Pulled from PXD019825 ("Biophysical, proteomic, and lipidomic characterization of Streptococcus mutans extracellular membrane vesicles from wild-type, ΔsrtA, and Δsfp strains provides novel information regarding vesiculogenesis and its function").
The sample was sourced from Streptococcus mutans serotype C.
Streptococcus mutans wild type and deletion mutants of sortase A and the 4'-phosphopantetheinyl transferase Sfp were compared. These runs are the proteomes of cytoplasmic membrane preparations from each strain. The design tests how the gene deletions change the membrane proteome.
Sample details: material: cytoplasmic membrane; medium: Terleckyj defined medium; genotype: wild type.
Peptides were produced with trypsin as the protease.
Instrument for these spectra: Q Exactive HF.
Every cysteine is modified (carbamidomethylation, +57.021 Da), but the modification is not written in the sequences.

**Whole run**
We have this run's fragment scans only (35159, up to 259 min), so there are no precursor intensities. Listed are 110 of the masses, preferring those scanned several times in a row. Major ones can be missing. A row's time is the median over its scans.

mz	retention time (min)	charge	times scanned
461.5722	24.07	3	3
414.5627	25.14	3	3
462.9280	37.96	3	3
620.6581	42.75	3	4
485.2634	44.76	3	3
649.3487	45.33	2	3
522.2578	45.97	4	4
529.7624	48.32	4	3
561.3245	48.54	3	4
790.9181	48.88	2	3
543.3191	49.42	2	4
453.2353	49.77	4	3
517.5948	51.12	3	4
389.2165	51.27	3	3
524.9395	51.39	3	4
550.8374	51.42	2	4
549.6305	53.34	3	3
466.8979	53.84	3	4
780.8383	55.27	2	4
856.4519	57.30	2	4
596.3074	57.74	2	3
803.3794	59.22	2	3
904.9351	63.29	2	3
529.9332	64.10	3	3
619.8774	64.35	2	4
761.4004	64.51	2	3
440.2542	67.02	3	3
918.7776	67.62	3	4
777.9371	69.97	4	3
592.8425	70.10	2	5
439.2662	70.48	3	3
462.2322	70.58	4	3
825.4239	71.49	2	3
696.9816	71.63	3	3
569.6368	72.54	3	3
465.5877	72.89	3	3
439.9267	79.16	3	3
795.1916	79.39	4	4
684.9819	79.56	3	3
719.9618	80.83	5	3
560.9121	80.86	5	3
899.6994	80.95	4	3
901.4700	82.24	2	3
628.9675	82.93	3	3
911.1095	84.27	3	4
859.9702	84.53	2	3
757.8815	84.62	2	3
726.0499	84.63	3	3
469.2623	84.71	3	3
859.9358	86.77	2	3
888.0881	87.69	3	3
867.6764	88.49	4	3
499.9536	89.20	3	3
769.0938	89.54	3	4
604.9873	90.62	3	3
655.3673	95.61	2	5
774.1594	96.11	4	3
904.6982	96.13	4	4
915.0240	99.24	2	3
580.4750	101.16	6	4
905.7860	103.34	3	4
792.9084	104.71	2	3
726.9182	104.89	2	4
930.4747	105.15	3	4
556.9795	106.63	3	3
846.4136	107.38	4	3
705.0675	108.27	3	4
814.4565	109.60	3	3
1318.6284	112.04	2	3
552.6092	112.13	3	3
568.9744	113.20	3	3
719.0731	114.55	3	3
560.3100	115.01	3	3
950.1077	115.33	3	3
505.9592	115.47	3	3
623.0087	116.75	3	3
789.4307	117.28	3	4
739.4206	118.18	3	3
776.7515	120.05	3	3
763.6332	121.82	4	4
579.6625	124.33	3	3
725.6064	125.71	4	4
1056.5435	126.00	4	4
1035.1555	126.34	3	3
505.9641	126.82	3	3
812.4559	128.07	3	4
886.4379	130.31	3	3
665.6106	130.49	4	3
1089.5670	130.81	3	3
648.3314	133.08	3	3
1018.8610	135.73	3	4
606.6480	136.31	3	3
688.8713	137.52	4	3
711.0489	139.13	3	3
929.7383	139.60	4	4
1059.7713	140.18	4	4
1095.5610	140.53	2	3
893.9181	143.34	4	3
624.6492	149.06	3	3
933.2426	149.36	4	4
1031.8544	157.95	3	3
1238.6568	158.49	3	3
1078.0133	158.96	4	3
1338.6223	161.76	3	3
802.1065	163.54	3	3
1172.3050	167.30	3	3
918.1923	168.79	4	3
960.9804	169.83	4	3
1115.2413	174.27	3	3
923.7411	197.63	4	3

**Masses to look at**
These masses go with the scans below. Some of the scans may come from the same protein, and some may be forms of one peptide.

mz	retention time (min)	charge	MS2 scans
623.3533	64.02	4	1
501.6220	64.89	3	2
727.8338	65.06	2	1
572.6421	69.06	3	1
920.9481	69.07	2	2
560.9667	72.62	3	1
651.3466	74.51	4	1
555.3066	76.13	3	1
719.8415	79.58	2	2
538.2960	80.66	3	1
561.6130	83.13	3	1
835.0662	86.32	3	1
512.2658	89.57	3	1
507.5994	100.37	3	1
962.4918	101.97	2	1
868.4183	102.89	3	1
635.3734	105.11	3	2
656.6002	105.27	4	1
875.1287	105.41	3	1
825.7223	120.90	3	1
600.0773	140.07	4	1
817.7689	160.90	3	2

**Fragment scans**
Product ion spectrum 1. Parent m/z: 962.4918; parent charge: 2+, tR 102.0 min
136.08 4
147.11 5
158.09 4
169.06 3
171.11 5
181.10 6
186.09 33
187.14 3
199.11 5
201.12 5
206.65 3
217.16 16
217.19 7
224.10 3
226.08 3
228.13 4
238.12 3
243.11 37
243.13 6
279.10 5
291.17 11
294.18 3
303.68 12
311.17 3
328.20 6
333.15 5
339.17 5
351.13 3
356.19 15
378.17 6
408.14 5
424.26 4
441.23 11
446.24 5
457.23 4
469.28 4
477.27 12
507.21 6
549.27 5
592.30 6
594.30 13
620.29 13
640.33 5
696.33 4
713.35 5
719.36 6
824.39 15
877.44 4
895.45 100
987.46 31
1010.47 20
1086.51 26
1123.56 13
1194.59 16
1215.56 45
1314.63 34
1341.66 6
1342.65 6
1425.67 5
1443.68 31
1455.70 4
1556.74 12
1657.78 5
Fragment assignments:
  895.45 y9
  243.11 b3
  186.09 b2
  1010.47 y10
  1194.59 y12
  356.19 b4
  1123.56 y11
  477.27 y5
  291.17 y3
  1342.65 y13 isotope
  328.20 a4
  1341.66 y13
  719.36 y14-H2O^2+
  640.33 y6
  339.17 b4-NH3
  171.11 internal GL
  147.11 y1
  333.15 internal NFA
  713.35 b7-NH3
  446.24 internal LNFA
  136.08 imm Y
  228.13 internal LN
  1455.70 y14
  877.44 y9-H2O
  158.09 a2
  469.28 b5
  226.08 b3-NH3
  169.06 b2-NH3
Best hit: NAGLLNFAIDPGTYSVSGK
Probability: 99%
From: NCS2 family permease (IGS65_005830, A0AAX1K1M6)
Further peaks fit a co-eluting peptide: GNPTLEVEVYTESGAFGR [z=2] - y6 594.30, y8 824.39, y9 987.46, y10 1086.51, y11 1215.56, y12 1314.63, y13 1443.68

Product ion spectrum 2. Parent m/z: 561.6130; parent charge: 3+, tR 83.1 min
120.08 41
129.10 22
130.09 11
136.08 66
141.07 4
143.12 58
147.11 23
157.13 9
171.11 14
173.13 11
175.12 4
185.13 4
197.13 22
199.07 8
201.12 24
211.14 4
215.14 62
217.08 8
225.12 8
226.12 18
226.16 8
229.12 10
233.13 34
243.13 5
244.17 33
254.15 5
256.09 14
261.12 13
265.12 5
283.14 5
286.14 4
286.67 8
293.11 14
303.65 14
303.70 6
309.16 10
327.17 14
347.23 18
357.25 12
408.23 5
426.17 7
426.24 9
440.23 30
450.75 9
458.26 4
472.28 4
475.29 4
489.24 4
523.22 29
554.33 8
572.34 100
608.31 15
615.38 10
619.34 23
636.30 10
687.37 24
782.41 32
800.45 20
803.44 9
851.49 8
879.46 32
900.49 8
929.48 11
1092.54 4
Fragment assignments:
  572.34 y5
  136.08 imm Y
  143.12 a2
  120.08 imm F
  687.37 y6
  147.11 y1
  129.10 y1-H2O
  800.45 y7
  347.23 y3
  327.17 internal PQT
  171.11 b2
  929.48 y8
  130.09 y1-NH3
  309.16 internal PQT-H2O
  426.24 internal PQTV
  286.67 y5^2+
  554.33 y5-H2O
  458.26 y4-NH3
  475.29 y4
  286.14 b3
  1092.54 y9
Best hit: GLDTGFYELDPQTVK
Probability: 99%
From: Protease (SMU_759, Q8DUX5)
Further peaks fit a co-eluting peptide: ELPYFDLPK [z=2] - b2 243.13, y2 244.17, y3 357.25, y4 472.28, y5 619.34, y6 782.41, y7 879.46

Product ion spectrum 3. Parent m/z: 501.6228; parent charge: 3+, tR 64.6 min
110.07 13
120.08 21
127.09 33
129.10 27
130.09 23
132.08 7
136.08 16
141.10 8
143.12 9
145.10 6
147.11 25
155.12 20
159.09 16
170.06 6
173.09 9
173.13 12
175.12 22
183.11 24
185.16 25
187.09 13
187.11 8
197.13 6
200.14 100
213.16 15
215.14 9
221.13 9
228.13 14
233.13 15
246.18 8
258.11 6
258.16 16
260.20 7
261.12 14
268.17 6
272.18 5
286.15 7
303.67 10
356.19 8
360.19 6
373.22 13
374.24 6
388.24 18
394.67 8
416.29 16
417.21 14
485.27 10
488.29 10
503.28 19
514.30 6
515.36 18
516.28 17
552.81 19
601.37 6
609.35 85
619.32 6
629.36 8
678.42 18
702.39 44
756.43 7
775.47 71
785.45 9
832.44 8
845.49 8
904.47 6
Fragment assignments:
  129.10 y1-H2O
  185.16 a2
  147.11 y1
  130.09 y1-NH3
  503.28 y4
  213.16 b2
  485.27 y4-H2O
  832.44 y7
  246.18 y2
  374.24 y3
Best hit: IVITATAESIEQVK at M+1
Probability: 90%
From: Protease (SMU_759, Q8DUX5)

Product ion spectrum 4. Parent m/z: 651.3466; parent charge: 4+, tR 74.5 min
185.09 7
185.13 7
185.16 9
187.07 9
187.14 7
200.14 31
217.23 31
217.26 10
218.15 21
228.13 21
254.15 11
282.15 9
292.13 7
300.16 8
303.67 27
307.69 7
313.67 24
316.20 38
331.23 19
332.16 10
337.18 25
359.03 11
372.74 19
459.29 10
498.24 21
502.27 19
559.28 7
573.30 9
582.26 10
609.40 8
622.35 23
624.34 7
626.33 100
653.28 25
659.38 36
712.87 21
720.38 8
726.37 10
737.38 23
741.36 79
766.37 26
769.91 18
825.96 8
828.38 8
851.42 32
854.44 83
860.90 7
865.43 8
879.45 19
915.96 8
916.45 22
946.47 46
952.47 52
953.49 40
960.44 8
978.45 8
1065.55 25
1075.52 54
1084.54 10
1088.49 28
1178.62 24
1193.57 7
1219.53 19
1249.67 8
Fragment assignments:
  952.47 y8
  659.38 b6
  851.42 y7
  200.14 y2-H2O
  1065.55 y9
  1178.62 y10
  622.35 y5
  737.38 y6
  218.15 y2
  712.87 b13^2+
  331.23 y3
  459.29 y4
  332.16 internal PAY
  865.43 y15^2+
  825.96 b15^2+
  1249.67 y11
  915.96 y16^2+
Best hit: KKAPAYLTDLDHALITNDYQLAK
Probability: 90%
From: Class III stress response-related ATP-dependent Clp protease, ATP-binding subunit (clpC, Q8DS14)

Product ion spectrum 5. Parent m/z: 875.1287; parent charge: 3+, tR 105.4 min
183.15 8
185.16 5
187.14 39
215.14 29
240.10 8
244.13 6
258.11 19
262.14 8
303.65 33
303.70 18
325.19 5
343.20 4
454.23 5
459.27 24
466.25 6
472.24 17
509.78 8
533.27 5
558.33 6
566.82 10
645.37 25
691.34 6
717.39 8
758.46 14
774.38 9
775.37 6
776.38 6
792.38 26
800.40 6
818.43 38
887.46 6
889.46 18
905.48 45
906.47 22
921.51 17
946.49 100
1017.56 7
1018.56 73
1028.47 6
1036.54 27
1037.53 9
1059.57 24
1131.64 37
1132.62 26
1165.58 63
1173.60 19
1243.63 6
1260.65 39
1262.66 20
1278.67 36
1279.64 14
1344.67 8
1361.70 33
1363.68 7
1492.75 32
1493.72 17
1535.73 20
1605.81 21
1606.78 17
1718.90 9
Fragment assignments:
  946.49 y9
  1018.56 b9
  905.48 b8
  187.14 internal TI-CO
  1260.65 y12
  818.43 y7
  1131.64 b10
  1361.70 y13
  1492.75 y14
  215.14 internal TI
  792.38 b7
  1059.57 y10
  459.27 internal IIMT
  1605.81 y15
  1262.66 b11
  1173.60 y11
  889.46 y8
  1718.90 y16
  774.38 b7-H2O
  1037.53 b20-NH3^2+
  717.39 y6
  262.14 y2
  1344.67 y13-NH3
  509.78 b9^2+
  1243.63 y12-NH3
  775.37 b7-NH3
  244.13 y2-H2O
  887.46 b8-H2O
  691.34 b6
  533.27 y4
  325.19 b3-H2O
  343.20 b3
Best hit: KVDFSNTIIIMTSNLGATALRDDK
Probability: 99%
From: Class III stress response-related ATP-dependent Clp protease, ATP-binding subunit (clpC, Q8DS14)

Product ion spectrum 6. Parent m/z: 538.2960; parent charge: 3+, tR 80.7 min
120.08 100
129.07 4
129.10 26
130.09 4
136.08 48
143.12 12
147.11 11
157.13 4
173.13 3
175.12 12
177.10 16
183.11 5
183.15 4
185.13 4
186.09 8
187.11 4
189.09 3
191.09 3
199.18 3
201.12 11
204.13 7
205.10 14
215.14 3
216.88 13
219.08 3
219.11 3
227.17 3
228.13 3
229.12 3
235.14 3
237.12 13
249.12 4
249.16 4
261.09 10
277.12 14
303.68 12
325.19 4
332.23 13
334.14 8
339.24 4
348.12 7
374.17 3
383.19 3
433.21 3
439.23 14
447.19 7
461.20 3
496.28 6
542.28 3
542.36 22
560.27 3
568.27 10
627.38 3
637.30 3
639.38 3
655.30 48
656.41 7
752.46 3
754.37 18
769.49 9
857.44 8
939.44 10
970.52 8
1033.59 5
Fragment assignments:
  120.08 imm F
  136.08 imm Y
  129.10 y1-H2O
  542.36 y5
  177.10 a2
  205.10 b2
  277.12 internal FE
  332.23 y3
  201.12 internal VT
  147.11 y1
  769.49 y7
  334.14 internal GFE
  656.41 y6
  204.13 y2
  1033.59 y9
  183.11 internal VT-H2O
  187.11 y2-NH3
  325.19 internal LNP
  249.12 internal FE-CO
  339.24 internal PIK
  130.09 y1-NH3
  229.12 internal EV
  639.38 y6-NH3
  228.13 internal LN
  173.13 internal VT-CO
  752.46 y7-NH3
Best hit: FGFEVTYLNPIKGK
Probability: 99%
From: cysteine desulfurase (IGS65_002990, A0AAX1K4N9)
Further peaks fit a co-eluting peptide: VSMEILGQVSETYR [z=3] - y1 175.12, y3 439.23, b4 447.19, y4 568.27, y5 655.30, y6 754.37

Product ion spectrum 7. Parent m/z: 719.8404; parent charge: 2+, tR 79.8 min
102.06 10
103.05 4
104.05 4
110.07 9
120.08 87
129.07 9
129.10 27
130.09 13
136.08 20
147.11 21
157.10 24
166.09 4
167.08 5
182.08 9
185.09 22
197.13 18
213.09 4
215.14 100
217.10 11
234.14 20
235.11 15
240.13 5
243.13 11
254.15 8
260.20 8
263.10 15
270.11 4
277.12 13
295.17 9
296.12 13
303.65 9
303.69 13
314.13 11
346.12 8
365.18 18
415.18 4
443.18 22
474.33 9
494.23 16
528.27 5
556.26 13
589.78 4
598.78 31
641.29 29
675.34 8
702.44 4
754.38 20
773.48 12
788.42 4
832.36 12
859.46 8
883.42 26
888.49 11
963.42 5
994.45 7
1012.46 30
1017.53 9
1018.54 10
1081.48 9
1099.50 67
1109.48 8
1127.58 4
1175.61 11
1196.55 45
Fragment assignments:
  215.14 a2
  120.08 imm F
  1099.50 y9
  1196.55 y10
  598.78 y10^2+
  1012.46 y8
  641.29 y5
  129.10 y1-H2O
  883.42 y7
  157.10 internal PS-CO
  185.09 internal PS
  443.18 internal PSEE
  147.11 y1
  234.14 y2
  754.38 y6
  365.18 y3
  494.23 y4
  130.09 y1-NH3
  277.12 internal FE
  556.26 b5
  296.12 internal PSE-H2O
  314.13 internal PSE
  243.13 b2
  102.06 a1
  1081.48 y9-H2O
  346.12 internal SEE
  994.45 y8-H2O
  167.08 internal PS-H2O
  528.27 a5
  589.78 y10-H2O^2+
  104.05 imm M
Best hit: EIPSEELFEMSK
Probability: 99%
From: Protease (SMU_759, Q8DUX5)
Further peaks fit a co-eluting peptide: FDGTEDAVETIIK [z=2] - y2 260.20, b2 263.10, y4 474.33, y6 702.44, y7 773.48, y11 1175.61

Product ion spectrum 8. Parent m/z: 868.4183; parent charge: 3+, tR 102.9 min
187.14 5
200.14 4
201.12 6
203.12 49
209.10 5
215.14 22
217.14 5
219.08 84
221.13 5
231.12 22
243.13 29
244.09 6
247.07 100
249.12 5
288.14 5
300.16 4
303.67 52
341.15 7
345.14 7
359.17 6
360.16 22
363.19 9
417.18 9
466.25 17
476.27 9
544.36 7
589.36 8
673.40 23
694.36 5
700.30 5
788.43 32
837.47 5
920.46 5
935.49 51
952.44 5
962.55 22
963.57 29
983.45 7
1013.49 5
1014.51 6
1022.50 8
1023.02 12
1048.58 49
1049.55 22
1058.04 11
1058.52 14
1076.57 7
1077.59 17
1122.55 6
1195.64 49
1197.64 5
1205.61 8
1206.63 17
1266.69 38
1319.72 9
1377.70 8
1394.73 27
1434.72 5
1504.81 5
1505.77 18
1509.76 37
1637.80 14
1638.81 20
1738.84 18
Fragment assignments:
  247.07 b2
  219.08 a2
  935.49 y7
  1048.58 y8
  1195.64 y9
  1266.69 y10
  1509.76 y12
  788.43 y6
  243.13 internal IE
  1394.73 y11
  673.40 y5
  215.14 internal IE-CO
  360.16 b3
  1638.81 y13 isotope
  1637.80 y13
  1058.04 y18^2+
  1377.70 y11-NH3
  1022.50 y17^2+
  345.14 internal TQD
  544.36 y4
  244.09 internal QD
  1122.55 y19^2+
  1013.49 y17-H2O^2+
  249.12 internal TF
  221.13 internal TF-CO
  700.30 b7-H2O
  200.14 y3-NH3^2+
Best hit: DMIEAGTFTQDQAFLFDEQIRK
Probability: 99%
From: Protease (SMU_759, Q8DUX5)
Further peaks fit a co-eluting peptide: MVADLENPYLLITDK [z=2] - b2 231.12, y3 363.19, b4 417.18, y4 476.27, y5 589.36

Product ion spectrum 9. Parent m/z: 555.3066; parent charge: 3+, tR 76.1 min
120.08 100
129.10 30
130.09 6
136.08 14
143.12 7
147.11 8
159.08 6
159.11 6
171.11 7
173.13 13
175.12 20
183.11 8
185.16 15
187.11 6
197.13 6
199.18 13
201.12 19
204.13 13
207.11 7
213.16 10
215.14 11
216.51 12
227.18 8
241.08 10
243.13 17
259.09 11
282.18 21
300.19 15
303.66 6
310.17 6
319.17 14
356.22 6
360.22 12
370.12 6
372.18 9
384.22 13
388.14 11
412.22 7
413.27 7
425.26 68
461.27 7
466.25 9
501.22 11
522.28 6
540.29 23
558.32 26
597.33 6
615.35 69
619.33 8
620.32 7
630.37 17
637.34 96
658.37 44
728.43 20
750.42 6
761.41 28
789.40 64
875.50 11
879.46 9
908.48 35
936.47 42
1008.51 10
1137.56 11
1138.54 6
Fragment assignments:
  120.08 imm F
  615.35 y7
  789.40 b7
  658.37 b6
  936.47 b8
  908.48 a8
  129.10 y1-H2O
  761.41 a7
  558.32 y6
  728.43 y8
  175.12 b3-H2O^2+
  630.37 a6
  204.13 y2
  360.22 y4
  875.50 y9
  147.11 y1
  412.22 internal PTGVG
  461.27 y5
  597.33 y7-H2O
  130.09 y1-NH3
  187.11 y2-NH3
Best hit: RPIGSFMFLGPTGVGK
Probability: 99%
From: Class III stress response-related ATP-dependent Clp protease, ATP-binding subunit (clpC, Q8DS14)

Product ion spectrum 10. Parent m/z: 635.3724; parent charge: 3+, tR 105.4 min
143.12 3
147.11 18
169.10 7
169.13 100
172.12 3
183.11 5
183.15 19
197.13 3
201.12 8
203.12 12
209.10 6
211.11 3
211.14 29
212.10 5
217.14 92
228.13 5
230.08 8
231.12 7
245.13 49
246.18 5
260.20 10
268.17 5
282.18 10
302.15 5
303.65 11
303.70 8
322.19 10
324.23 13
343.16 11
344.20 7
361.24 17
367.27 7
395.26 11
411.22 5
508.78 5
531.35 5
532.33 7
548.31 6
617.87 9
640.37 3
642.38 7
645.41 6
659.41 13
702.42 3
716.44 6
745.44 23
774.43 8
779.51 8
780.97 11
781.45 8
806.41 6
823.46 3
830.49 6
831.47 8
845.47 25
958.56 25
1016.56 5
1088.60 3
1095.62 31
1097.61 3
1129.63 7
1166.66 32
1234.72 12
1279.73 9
Fragment assignments:
  217.14 a2
  245.13 b2
  1166.66 y11
  1095.62 y10
  211.14 internal PL
  845.47 y8
  958.56 y9
  745.44 y14^2+
  183.15 internal PL-CO
  147.11 y1
  361.24 y3
  659.41 y6
  324.23 internal PLI
  203.12 internal MV-CO
  395.26 internal APLI
  260.20 y2
  282.18 internal APL
  322.19 internal IAH
  1279.73 y12
  774.43 y7
  344.20 b3
  642.38 y6-NH3
  532.33 internal PLIAH
  231.12 internal MV
  169.10 internal AP
  645.41 internal PLIAHL
  830.49 y16^2+
  548.31 y10^2+
  209.10 internal AH
  531.35 y5
  268.17 internal VAP
  302.15 internal MVA
  640.37 y12^2+
Best hit: IMVAPLIAHLADQGITLK
Probability: 99%
From: Class III stress response-related ATP-dependent Clp protease, ATP-binding subunit (clpC, Q8DS14)

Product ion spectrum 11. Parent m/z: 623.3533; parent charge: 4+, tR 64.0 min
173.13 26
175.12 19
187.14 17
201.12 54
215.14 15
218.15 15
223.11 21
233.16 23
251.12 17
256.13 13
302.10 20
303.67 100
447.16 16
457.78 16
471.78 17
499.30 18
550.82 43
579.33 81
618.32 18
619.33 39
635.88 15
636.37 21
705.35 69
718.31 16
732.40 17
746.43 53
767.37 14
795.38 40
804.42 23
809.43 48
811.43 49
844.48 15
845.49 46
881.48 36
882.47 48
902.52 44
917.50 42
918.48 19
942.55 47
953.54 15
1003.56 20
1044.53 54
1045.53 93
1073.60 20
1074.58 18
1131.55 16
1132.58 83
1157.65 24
Fragment assignments:
  579.33 y12^2+
  201.12 y2-NH3
  746.43 y7
  942.55 b9
  902.52 y9
  550.82 y11^2+
  1157.65 y12
  1003.56 y10
  1073.60 b10
  471.78 b9^2+
  635.88 y13^2+
  218.15 y2
  256.13 internal GPT
Best hit: VGKRPIGSFMFLGPTGVGKTELAK
Probability: 90%
From: Class III stress response-related ATP-dependent Clp protease, ATP-binding subunit (clpC, Q8DS14)

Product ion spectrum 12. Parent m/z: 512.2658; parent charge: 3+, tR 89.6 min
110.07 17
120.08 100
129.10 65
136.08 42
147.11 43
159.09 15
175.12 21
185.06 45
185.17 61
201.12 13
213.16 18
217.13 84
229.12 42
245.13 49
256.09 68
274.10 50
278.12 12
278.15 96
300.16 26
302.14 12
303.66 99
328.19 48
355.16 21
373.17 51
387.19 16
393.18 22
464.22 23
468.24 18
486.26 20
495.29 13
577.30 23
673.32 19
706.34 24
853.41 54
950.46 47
Fragment assignments:
  120.08 imm F
  278.15 y2
  217.13 internal PF-CO
  256.09 internal DSA-H2O
  129.10 y1-H2O
  185.17 a2
  853.41 y7
  373.17 internal VDSA
  274.10 internal DSA
  245.13 internal PF
  328.19 b3
  950.46 y8
  147.11 y1
  300.16 internal LAD
  706.34 y6
  577.30 y5
  464.22 y4
  393.18 y3
  486.26 b5
  673.32 internal PFELAD
  213.16 b2
  468.24 b5-H2O
  302.14 internal VDS
Best hit: IVDSAVPFELADMK
Probability: 99%
From: Class III stress response-related ATP-dependent Clp protease, ATP-binding subunit (clpC, Q8DS14)

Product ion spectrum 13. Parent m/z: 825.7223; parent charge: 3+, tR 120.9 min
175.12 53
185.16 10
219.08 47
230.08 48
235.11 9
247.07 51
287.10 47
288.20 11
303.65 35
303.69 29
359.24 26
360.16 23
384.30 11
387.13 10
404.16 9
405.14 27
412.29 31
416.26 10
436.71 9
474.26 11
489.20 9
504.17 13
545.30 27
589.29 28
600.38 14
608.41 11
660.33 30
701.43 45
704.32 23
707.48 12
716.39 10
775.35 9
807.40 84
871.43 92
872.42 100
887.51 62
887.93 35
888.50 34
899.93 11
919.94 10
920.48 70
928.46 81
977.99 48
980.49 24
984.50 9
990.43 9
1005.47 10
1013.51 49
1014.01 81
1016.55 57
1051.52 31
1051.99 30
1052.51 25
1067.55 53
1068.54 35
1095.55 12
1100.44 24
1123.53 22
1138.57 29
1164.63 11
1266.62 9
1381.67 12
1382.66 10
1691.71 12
Relative to scan 8, the neutral mass is about 128.09 Da lighter. The peaks in common include that scan's b2 and b3. Shifted by that mass: that scan's y4 to 416.26 (y3 here), y5 to 545.30 (y4 here), y6 to 660.33 (y5 here), y7 to 807.40 (y6 here), y8 to 920.48 (y7 here).
Fragment assignments:
  807.40 y6
  920.48 y7
  1067.55 y8
  175.12 y1
  247.07 b2
  219.08 a2
  660.33 y5
  1138.57 y9
  545.30 y4
  360.16 b3
  1381.67 y11
  288.20 y2
  416.26 y3
  489.20 b4
Best hit: DMIEAGTFTQDQAFLFDEQIR
Probability: 99%
From: Protease (SMU_759, Q8DUX5)

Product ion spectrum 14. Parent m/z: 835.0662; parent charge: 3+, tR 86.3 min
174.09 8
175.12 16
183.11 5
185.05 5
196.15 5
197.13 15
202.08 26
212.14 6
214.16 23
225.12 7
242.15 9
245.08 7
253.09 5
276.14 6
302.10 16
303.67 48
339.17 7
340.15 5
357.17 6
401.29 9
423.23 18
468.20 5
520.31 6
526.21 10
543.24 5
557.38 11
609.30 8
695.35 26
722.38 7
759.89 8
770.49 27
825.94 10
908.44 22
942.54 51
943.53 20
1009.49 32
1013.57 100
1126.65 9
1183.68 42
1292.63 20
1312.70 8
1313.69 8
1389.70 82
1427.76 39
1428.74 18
Fragment assignments:
  1389.70 y13
  1009.49 y9
  202.08 b2
  695.35 y13^2+
  908.44 y8
  423.23 y3
  175.12 y1
  609.30 y5
  174.09 a2
  722.38 y6
  185.05 b2-NH3
Best hit: NSSSFSDLM[Oxidation]KPPSVTGELADFTR at M+1
Probability: 90%
From: Class III stress response-related ATP-dependent Clp protease, ATP-binding subunit (clpC, Q8DS14)

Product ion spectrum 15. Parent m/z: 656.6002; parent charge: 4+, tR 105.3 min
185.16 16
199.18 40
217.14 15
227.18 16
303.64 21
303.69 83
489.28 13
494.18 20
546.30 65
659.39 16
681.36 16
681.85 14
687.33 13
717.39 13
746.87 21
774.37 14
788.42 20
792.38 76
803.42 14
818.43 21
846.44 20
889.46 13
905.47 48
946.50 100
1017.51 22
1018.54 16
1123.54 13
The same neutral mass as scan 5, at another charge and at about the same time. The peaks in common include that scan's b7, b8, b9, y6, y7, y8 and y9.
Fragment assignments:
  946.50 y9
  792.38 b7
  905.47 b8
  199.18 internal II-CO
  746.87 y14^2+
  818.43 y7
  681.36 y13^2+
  227.18 internal II
  1018.54 b9
  774.37 b7-H2O
  803.42 y15^2+
  717.39 y6
  889.46 y8
Best hit: KVDFSNTIIIMTSNLGATALRDDK
Probability: 90%
From: Class III stress response-related ATP-dependent Clp protease, ATP-binding subunit (clpC, Q8DS14)

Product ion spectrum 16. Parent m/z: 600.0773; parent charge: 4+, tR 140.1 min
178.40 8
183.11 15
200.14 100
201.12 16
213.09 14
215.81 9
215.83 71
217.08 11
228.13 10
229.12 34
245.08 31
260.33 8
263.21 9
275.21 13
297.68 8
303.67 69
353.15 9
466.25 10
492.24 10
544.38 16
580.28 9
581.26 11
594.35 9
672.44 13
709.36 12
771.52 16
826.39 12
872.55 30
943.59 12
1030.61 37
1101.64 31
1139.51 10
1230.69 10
Fragment assignments:
  200.14 a2
  1030.61 y10
  229.12 internal ID
  245.08 internal DE
  1101.64 y11
  872.55 y8
  201.12 internal TV
  544.38 y5
  771.52 y7
  183.11 internal TV-H2O
  213.09 internal PD
  672.44 y6
  275.21 y2
  826.39 b8
  943.59 y9
  581.26 b6-NH3
  217.08 internal DE-CO
  228.13 b2
  1230.69 y12
  580.28 b6-H2O
Best hit: NLPDSAIDLLDEASATVQGLVKK
Probability: 99%
From: Class III stress response-related ATP-dependent Clp protease, ATP-binding subunit (clpC, Q8DS14)

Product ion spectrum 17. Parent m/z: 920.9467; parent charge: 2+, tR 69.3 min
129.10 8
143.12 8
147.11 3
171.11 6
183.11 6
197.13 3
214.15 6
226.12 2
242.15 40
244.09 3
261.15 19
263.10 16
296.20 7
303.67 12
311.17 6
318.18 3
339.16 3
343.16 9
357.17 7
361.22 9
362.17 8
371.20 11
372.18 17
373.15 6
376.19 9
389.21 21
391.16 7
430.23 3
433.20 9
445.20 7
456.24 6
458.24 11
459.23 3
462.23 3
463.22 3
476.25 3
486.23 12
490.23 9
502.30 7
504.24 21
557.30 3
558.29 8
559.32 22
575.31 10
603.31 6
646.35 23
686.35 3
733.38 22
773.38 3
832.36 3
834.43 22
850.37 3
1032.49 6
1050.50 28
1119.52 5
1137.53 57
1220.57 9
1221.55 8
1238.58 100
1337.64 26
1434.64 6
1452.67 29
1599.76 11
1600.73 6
Fragment assignments:
  1238.58 y12
  1137.53 y11
  242.15 b3
  1452.67 b15
  1050.50 y10
  1337.64 y13
  646.35 y6
  733.38 y7
  834.43 y8
  559.32 y5
  389.21 b4
  504.24 b5
  261.15 y2
  372.18 y3-NH3
  263.10 internal FD
  486.23 b5-H2O
  371.20 y3-H2O
  575.31 a6
  1220.57 y12-H2O
  433.20 internal GIFD
  376.19 internal IFD
  361.22 a4
  1221.55 y12-NH3
  143.12 internal GI-CO
  129.10 y1-H2O
  362.17 internal FDV
  502.30 y4
  214.15 a3
  171.11 internal GI
  1032.49 y10-H2O
  603.31 b6
  1119.52 y11-H2O
  147.11 y1
  463.22 internal FDVT
  686.35 b7-H2O
  318.18 internal GIF
  773.38 b8-H2O
  476.25 a5
Best hit: AGIFDVTSESTSSGLQNK
Probability: 99%
From: NCS2 family permease (IGS65_005830, A0AAX1K1M6)

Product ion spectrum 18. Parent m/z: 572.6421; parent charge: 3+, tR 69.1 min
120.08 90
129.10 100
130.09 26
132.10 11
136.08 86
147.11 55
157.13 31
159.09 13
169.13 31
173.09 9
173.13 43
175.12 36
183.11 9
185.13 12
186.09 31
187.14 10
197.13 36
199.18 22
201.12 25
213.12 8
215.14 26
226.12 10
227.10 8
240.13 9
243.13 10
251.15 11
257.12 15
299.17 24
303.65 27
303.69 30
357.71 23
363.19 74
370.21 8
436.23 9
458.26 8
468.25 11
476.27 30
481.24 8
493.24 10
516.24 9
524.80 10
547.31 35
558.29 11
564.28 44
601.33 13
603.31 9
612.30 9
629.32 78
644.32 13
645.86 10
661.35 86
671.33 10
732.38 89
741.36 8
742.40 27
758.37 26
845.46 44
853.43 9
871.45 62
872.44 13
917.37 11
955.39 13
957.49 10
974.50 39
Fragment assignments:
  129.10 y1-H2O
  732.38 y7
  661.35 y6
  629.32 b6
  363.19 y3
  871.45 b8
  147.11 y1
  845.46 y8
  173.13 a2
  974.50 y9
  547.31 y5
  157.13 internal AL-CO
  186.09 internal NA
  476.27 y4
  742.40 b7
  215.14 internal LE-CO
  130.09 y1-NH3
  201.12 b2
  299.17 internal NAL
  257.12 internal ANA
  601.33 a6
  644.32 y6-NH3
  185.13 internal AL
  558.29 b5
  957.49 y9-NH3
  243.13 internal LE
  173.09 y3-H2O^2+
  183.11 b2-H2O
  436.23 b8^2+
  853.43 b8-H2O
  612.30 b6-NH3
  458.26 y4-H2O
Best hit: LSDKNALELANALSEK
Probability: 99%
From: Serine/threonine-protein kinase MRCK beta (SMU_1158c, Q8DU01)

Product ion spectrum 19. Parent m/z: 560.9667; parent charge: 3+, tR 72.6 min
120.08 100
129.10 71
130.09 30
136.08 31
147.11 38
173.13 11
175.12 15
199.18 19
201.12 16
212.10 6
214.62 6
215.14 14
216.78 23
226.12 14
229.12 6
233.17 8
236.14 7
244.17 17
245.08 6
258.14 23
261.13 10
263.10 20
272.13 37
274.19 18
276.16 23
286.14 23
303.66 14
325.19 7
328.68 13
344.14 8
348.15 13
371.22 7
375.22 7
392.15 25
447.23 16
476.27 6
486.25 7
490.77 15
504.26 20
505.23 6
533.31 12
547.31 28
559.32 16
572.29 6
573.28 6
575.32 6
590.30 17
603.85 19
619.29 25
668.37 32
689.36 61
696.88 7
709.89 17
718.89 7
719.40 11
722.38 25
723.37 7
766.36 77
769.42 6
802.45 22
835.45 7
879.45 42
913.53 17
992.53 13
Fragment assignments:
  120.08 imm F
  766.36 y6
  129.10 y1-H2O
  689.36 b6
  879.45 y7
  147.11 y1
  136.08 imm Y
  130.09 y1-NH3
  619.29 y5
  392.15 internal FDE
  276.16 y2
  258.14 y2-H2O
  802.45 b7
  504.26 y4
  263.10 internal FD
  590.30 b5
  201.12 internal EV-CO
  447.23 internal PYSV
  226.12 b2-NH3
  348.15 internal PYS
  992.53 y8
  261.13 internal PY
  344.14 internal DEV
  375.22 y3
  505.23 internal LFDE
  245.08 internal DE
  572.29 b5-H2O
  229.12 internal EV
Best hit: NKPYSVLLFDEVEK
Probability: 99%
From: Class III stress response-related ATP-dependent Clp protease, ATP-binding subunit (clpC, Q8DS14)

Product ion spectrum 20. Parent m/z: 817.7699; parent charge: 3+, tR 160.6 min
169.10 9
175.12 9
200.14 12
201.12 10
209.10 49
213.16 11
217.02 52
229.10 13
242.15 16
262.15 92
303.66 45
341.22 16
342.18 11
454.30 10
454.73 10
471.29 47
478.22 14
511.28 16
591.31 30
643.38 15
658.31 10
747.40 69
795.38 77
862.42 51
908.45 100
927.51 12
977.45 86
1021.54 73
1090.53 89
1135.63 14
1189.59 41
Fragment assignments:
  908.45 b8
  262.15 y2
  1090.53 y10
  977.45 y9
  795.38 b7
  1021.54 b9
  747.40 y7
  862.42 y8
  209.10 b2
  591.31 y5
  341.22 internal NIL
  242.15 internal LQ
  511.28 b9^2+
  478.22 y4
  213.16 internal VL
  454.30 internal NILL
  454.73 b8^2+
  175.12 y1
Best hit: AHPDIFNILLQVLDDGVLTDSR
Probability: 99%
From: Class III stress response-related ATP-dependent Clp protease, ATP-binding subunit (clpC, Q8DS14)

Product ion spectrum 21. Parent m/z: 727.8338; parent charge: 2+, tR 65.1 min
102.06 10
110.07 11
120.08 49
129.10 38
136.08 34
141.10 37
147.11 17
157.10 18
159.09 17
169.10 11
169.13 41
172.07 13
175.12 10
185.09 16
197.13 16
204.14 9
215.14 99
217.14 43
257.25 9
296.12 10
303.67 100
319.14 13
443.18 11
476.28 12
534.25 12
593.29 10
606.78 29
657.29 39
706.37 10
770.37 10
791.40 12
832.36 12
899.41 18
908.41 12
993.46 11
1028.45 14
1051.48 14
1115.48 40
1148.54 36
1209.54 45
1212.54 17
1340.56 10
Compared with scan 7, this peptide measures about 15.99 Da heavier. Recurring here: that scan's y1. Moved by the same mass: that scan's y5 to 657.29, y6 to 770.37, y7 to 899.41, y8 to 1028.45, y9 to 1115.48.
Fragment assignments:
  215.14 a2
  120.08 imm F
  1115.48 y9
  657.29 y5
  129.10 y1-H2O
  1148.54 y10-CH4SO
  606.78 y10^2+
  899.41 y7
  1212.54 y10
  147.11 y1
  1051.48 y9-CH4SO
  1028.45 y8
  443.18 internal PSEE
  593.29 y5-CH4SO
  770.37 y6
  706.37 y6-CH4SO
  102.06 a1
Best hit: EIPSEELFEM[Oxidation]SK
Probability: 90%
From: Protease (SMU_759, Q8DUX5)

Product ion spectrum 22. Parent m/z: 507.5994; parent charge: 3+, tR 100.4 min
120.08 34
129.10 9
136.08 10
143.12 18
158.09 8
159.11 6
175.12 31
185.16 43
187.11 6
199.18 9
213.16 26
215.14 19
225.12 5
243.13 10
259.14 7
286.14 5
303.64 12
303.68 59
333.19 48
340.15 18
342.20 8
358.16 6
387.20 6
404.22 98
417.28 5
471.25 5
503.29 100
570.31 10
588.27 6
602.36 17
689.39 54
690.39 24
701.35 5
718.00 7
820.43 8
Fragment assignments:
  503.29 y5
  404.22 y4
  689.39 y7
  333.19 y3
  185.16 a2
  175.12 y1
  213.16 b2
  215.14 internal LE-CO
  340.15 internal ELD-H2O
  602.36 y6
  570.31 b5
  243.13 internal LE
  158.09 y1-NH3
  820.43 y8
  342.20 b3
  259.14 y2-NH3
  358.16 internal ELD
  387.20 y4-NH3
  187.11 internal SV
  159.11 internal SV-CO
  701.35 b6
  471.25 internal LELD
  225.12 internal LE-H2O
Best hit: VLELDMMSVVAGTR
Probability: 99%
From: Class III stress response-related ATP-dependent Clp protease, ATP-binding subunit (clpC, Q8DS14)

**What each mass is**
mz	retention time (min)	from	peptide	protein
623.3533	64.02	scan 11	VGKRPIGSFMFLGPTGVGKTELAK	clpC
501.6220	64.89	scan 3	IVITATAESIEQVK at M+1	Protease (Q8DUX5)
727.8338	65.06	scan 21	EIPSEELFEM[Oxidation]SK	Protease (Q8DUX5)
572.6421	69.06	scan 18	LSDKNALELANALSEK	Serine/threonine-protein kinase MRCK beta (Q8DU01)
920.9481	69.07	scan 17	AGIFDVTSESTSSGLQNK	NCS2 family permease (A0AAX1K1M6)
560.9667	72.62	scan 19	NKPYSVLLFDEVEK	clpC
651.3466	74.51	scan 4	KKAPAYLTDLDHALITNDYQLAK	clpC
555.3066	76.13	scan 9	RPIGSFMFLGPTGVGK	clpC
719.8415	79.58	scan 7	EIPSEELFEMSK	Protease (Q8DUX5)
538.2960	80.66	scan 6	FGFEVTYLNPIKGK	cysteine desulfurase (A0AAX1K4N9)
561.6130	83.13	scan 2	GLDTGFYELDPQTVK	Protease (Q8DUX5)
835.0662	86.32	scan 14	NSSSFSDLM[Oxidation]KPPSVTGELADFTR at M+1	clpC
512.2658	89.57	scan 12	IVDSAVPFELADMK	clpC
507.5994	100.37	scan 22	VLELDMMSVVAGTR	clpC
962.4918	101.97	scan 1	NAGLLNFAIDPGTYSVSGK	NCS2 family permease (A0AAX1K1M6)
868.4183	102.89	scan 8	DMIEAGTFTQDQAFLFDEQIRK	Protease (Q8DUX5)
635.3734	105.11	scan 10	IMVAPLIAHLADQGITLK	clpC
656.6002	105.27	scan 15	KVDFSNTIIIMTSNLGATALRDDK	clpC
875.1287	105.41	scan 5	KVDFSNTIIIMTSNLGATALRDDK	clpC
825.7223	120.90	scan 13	DMIEAGTFTQDQAFLFDEQIR	Protease (Q8DUX5)
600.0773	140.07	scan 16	NLPDSAIDLLDEASATVQGLVKK	clpC
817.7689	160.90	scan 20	AHPDIFNILLQVLDDGVLTDSR	clpC

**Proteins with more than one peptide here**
- Scans 1 and 17: 2 peptides of NCS2 family permease (IGS65_005830, A0AAX1K1M6). These scans cover residues 149-167 and 304-321 of its 476 residues.
- Scans 2, 3, 7, 8, 13 and 21: 5 peptides of Protease (SMU_759, Q8DUX5). These scans cover residues 4-17, 142-153, 266-287 and 294-308 of its 308 residues.
- Scans 4, 5, 9, 10, 11, 12, 14, 15, 16, 19, 20 and 22: 11 peptides of Class III stress response-related ATP-dependent Clp protease, ATP-binding subunit (clpC, Q8DS14). These scans cover residues 176-198, 255-282, 417-461, 540-563, 615-650, 653-676 and 732-749 of its 813 residues.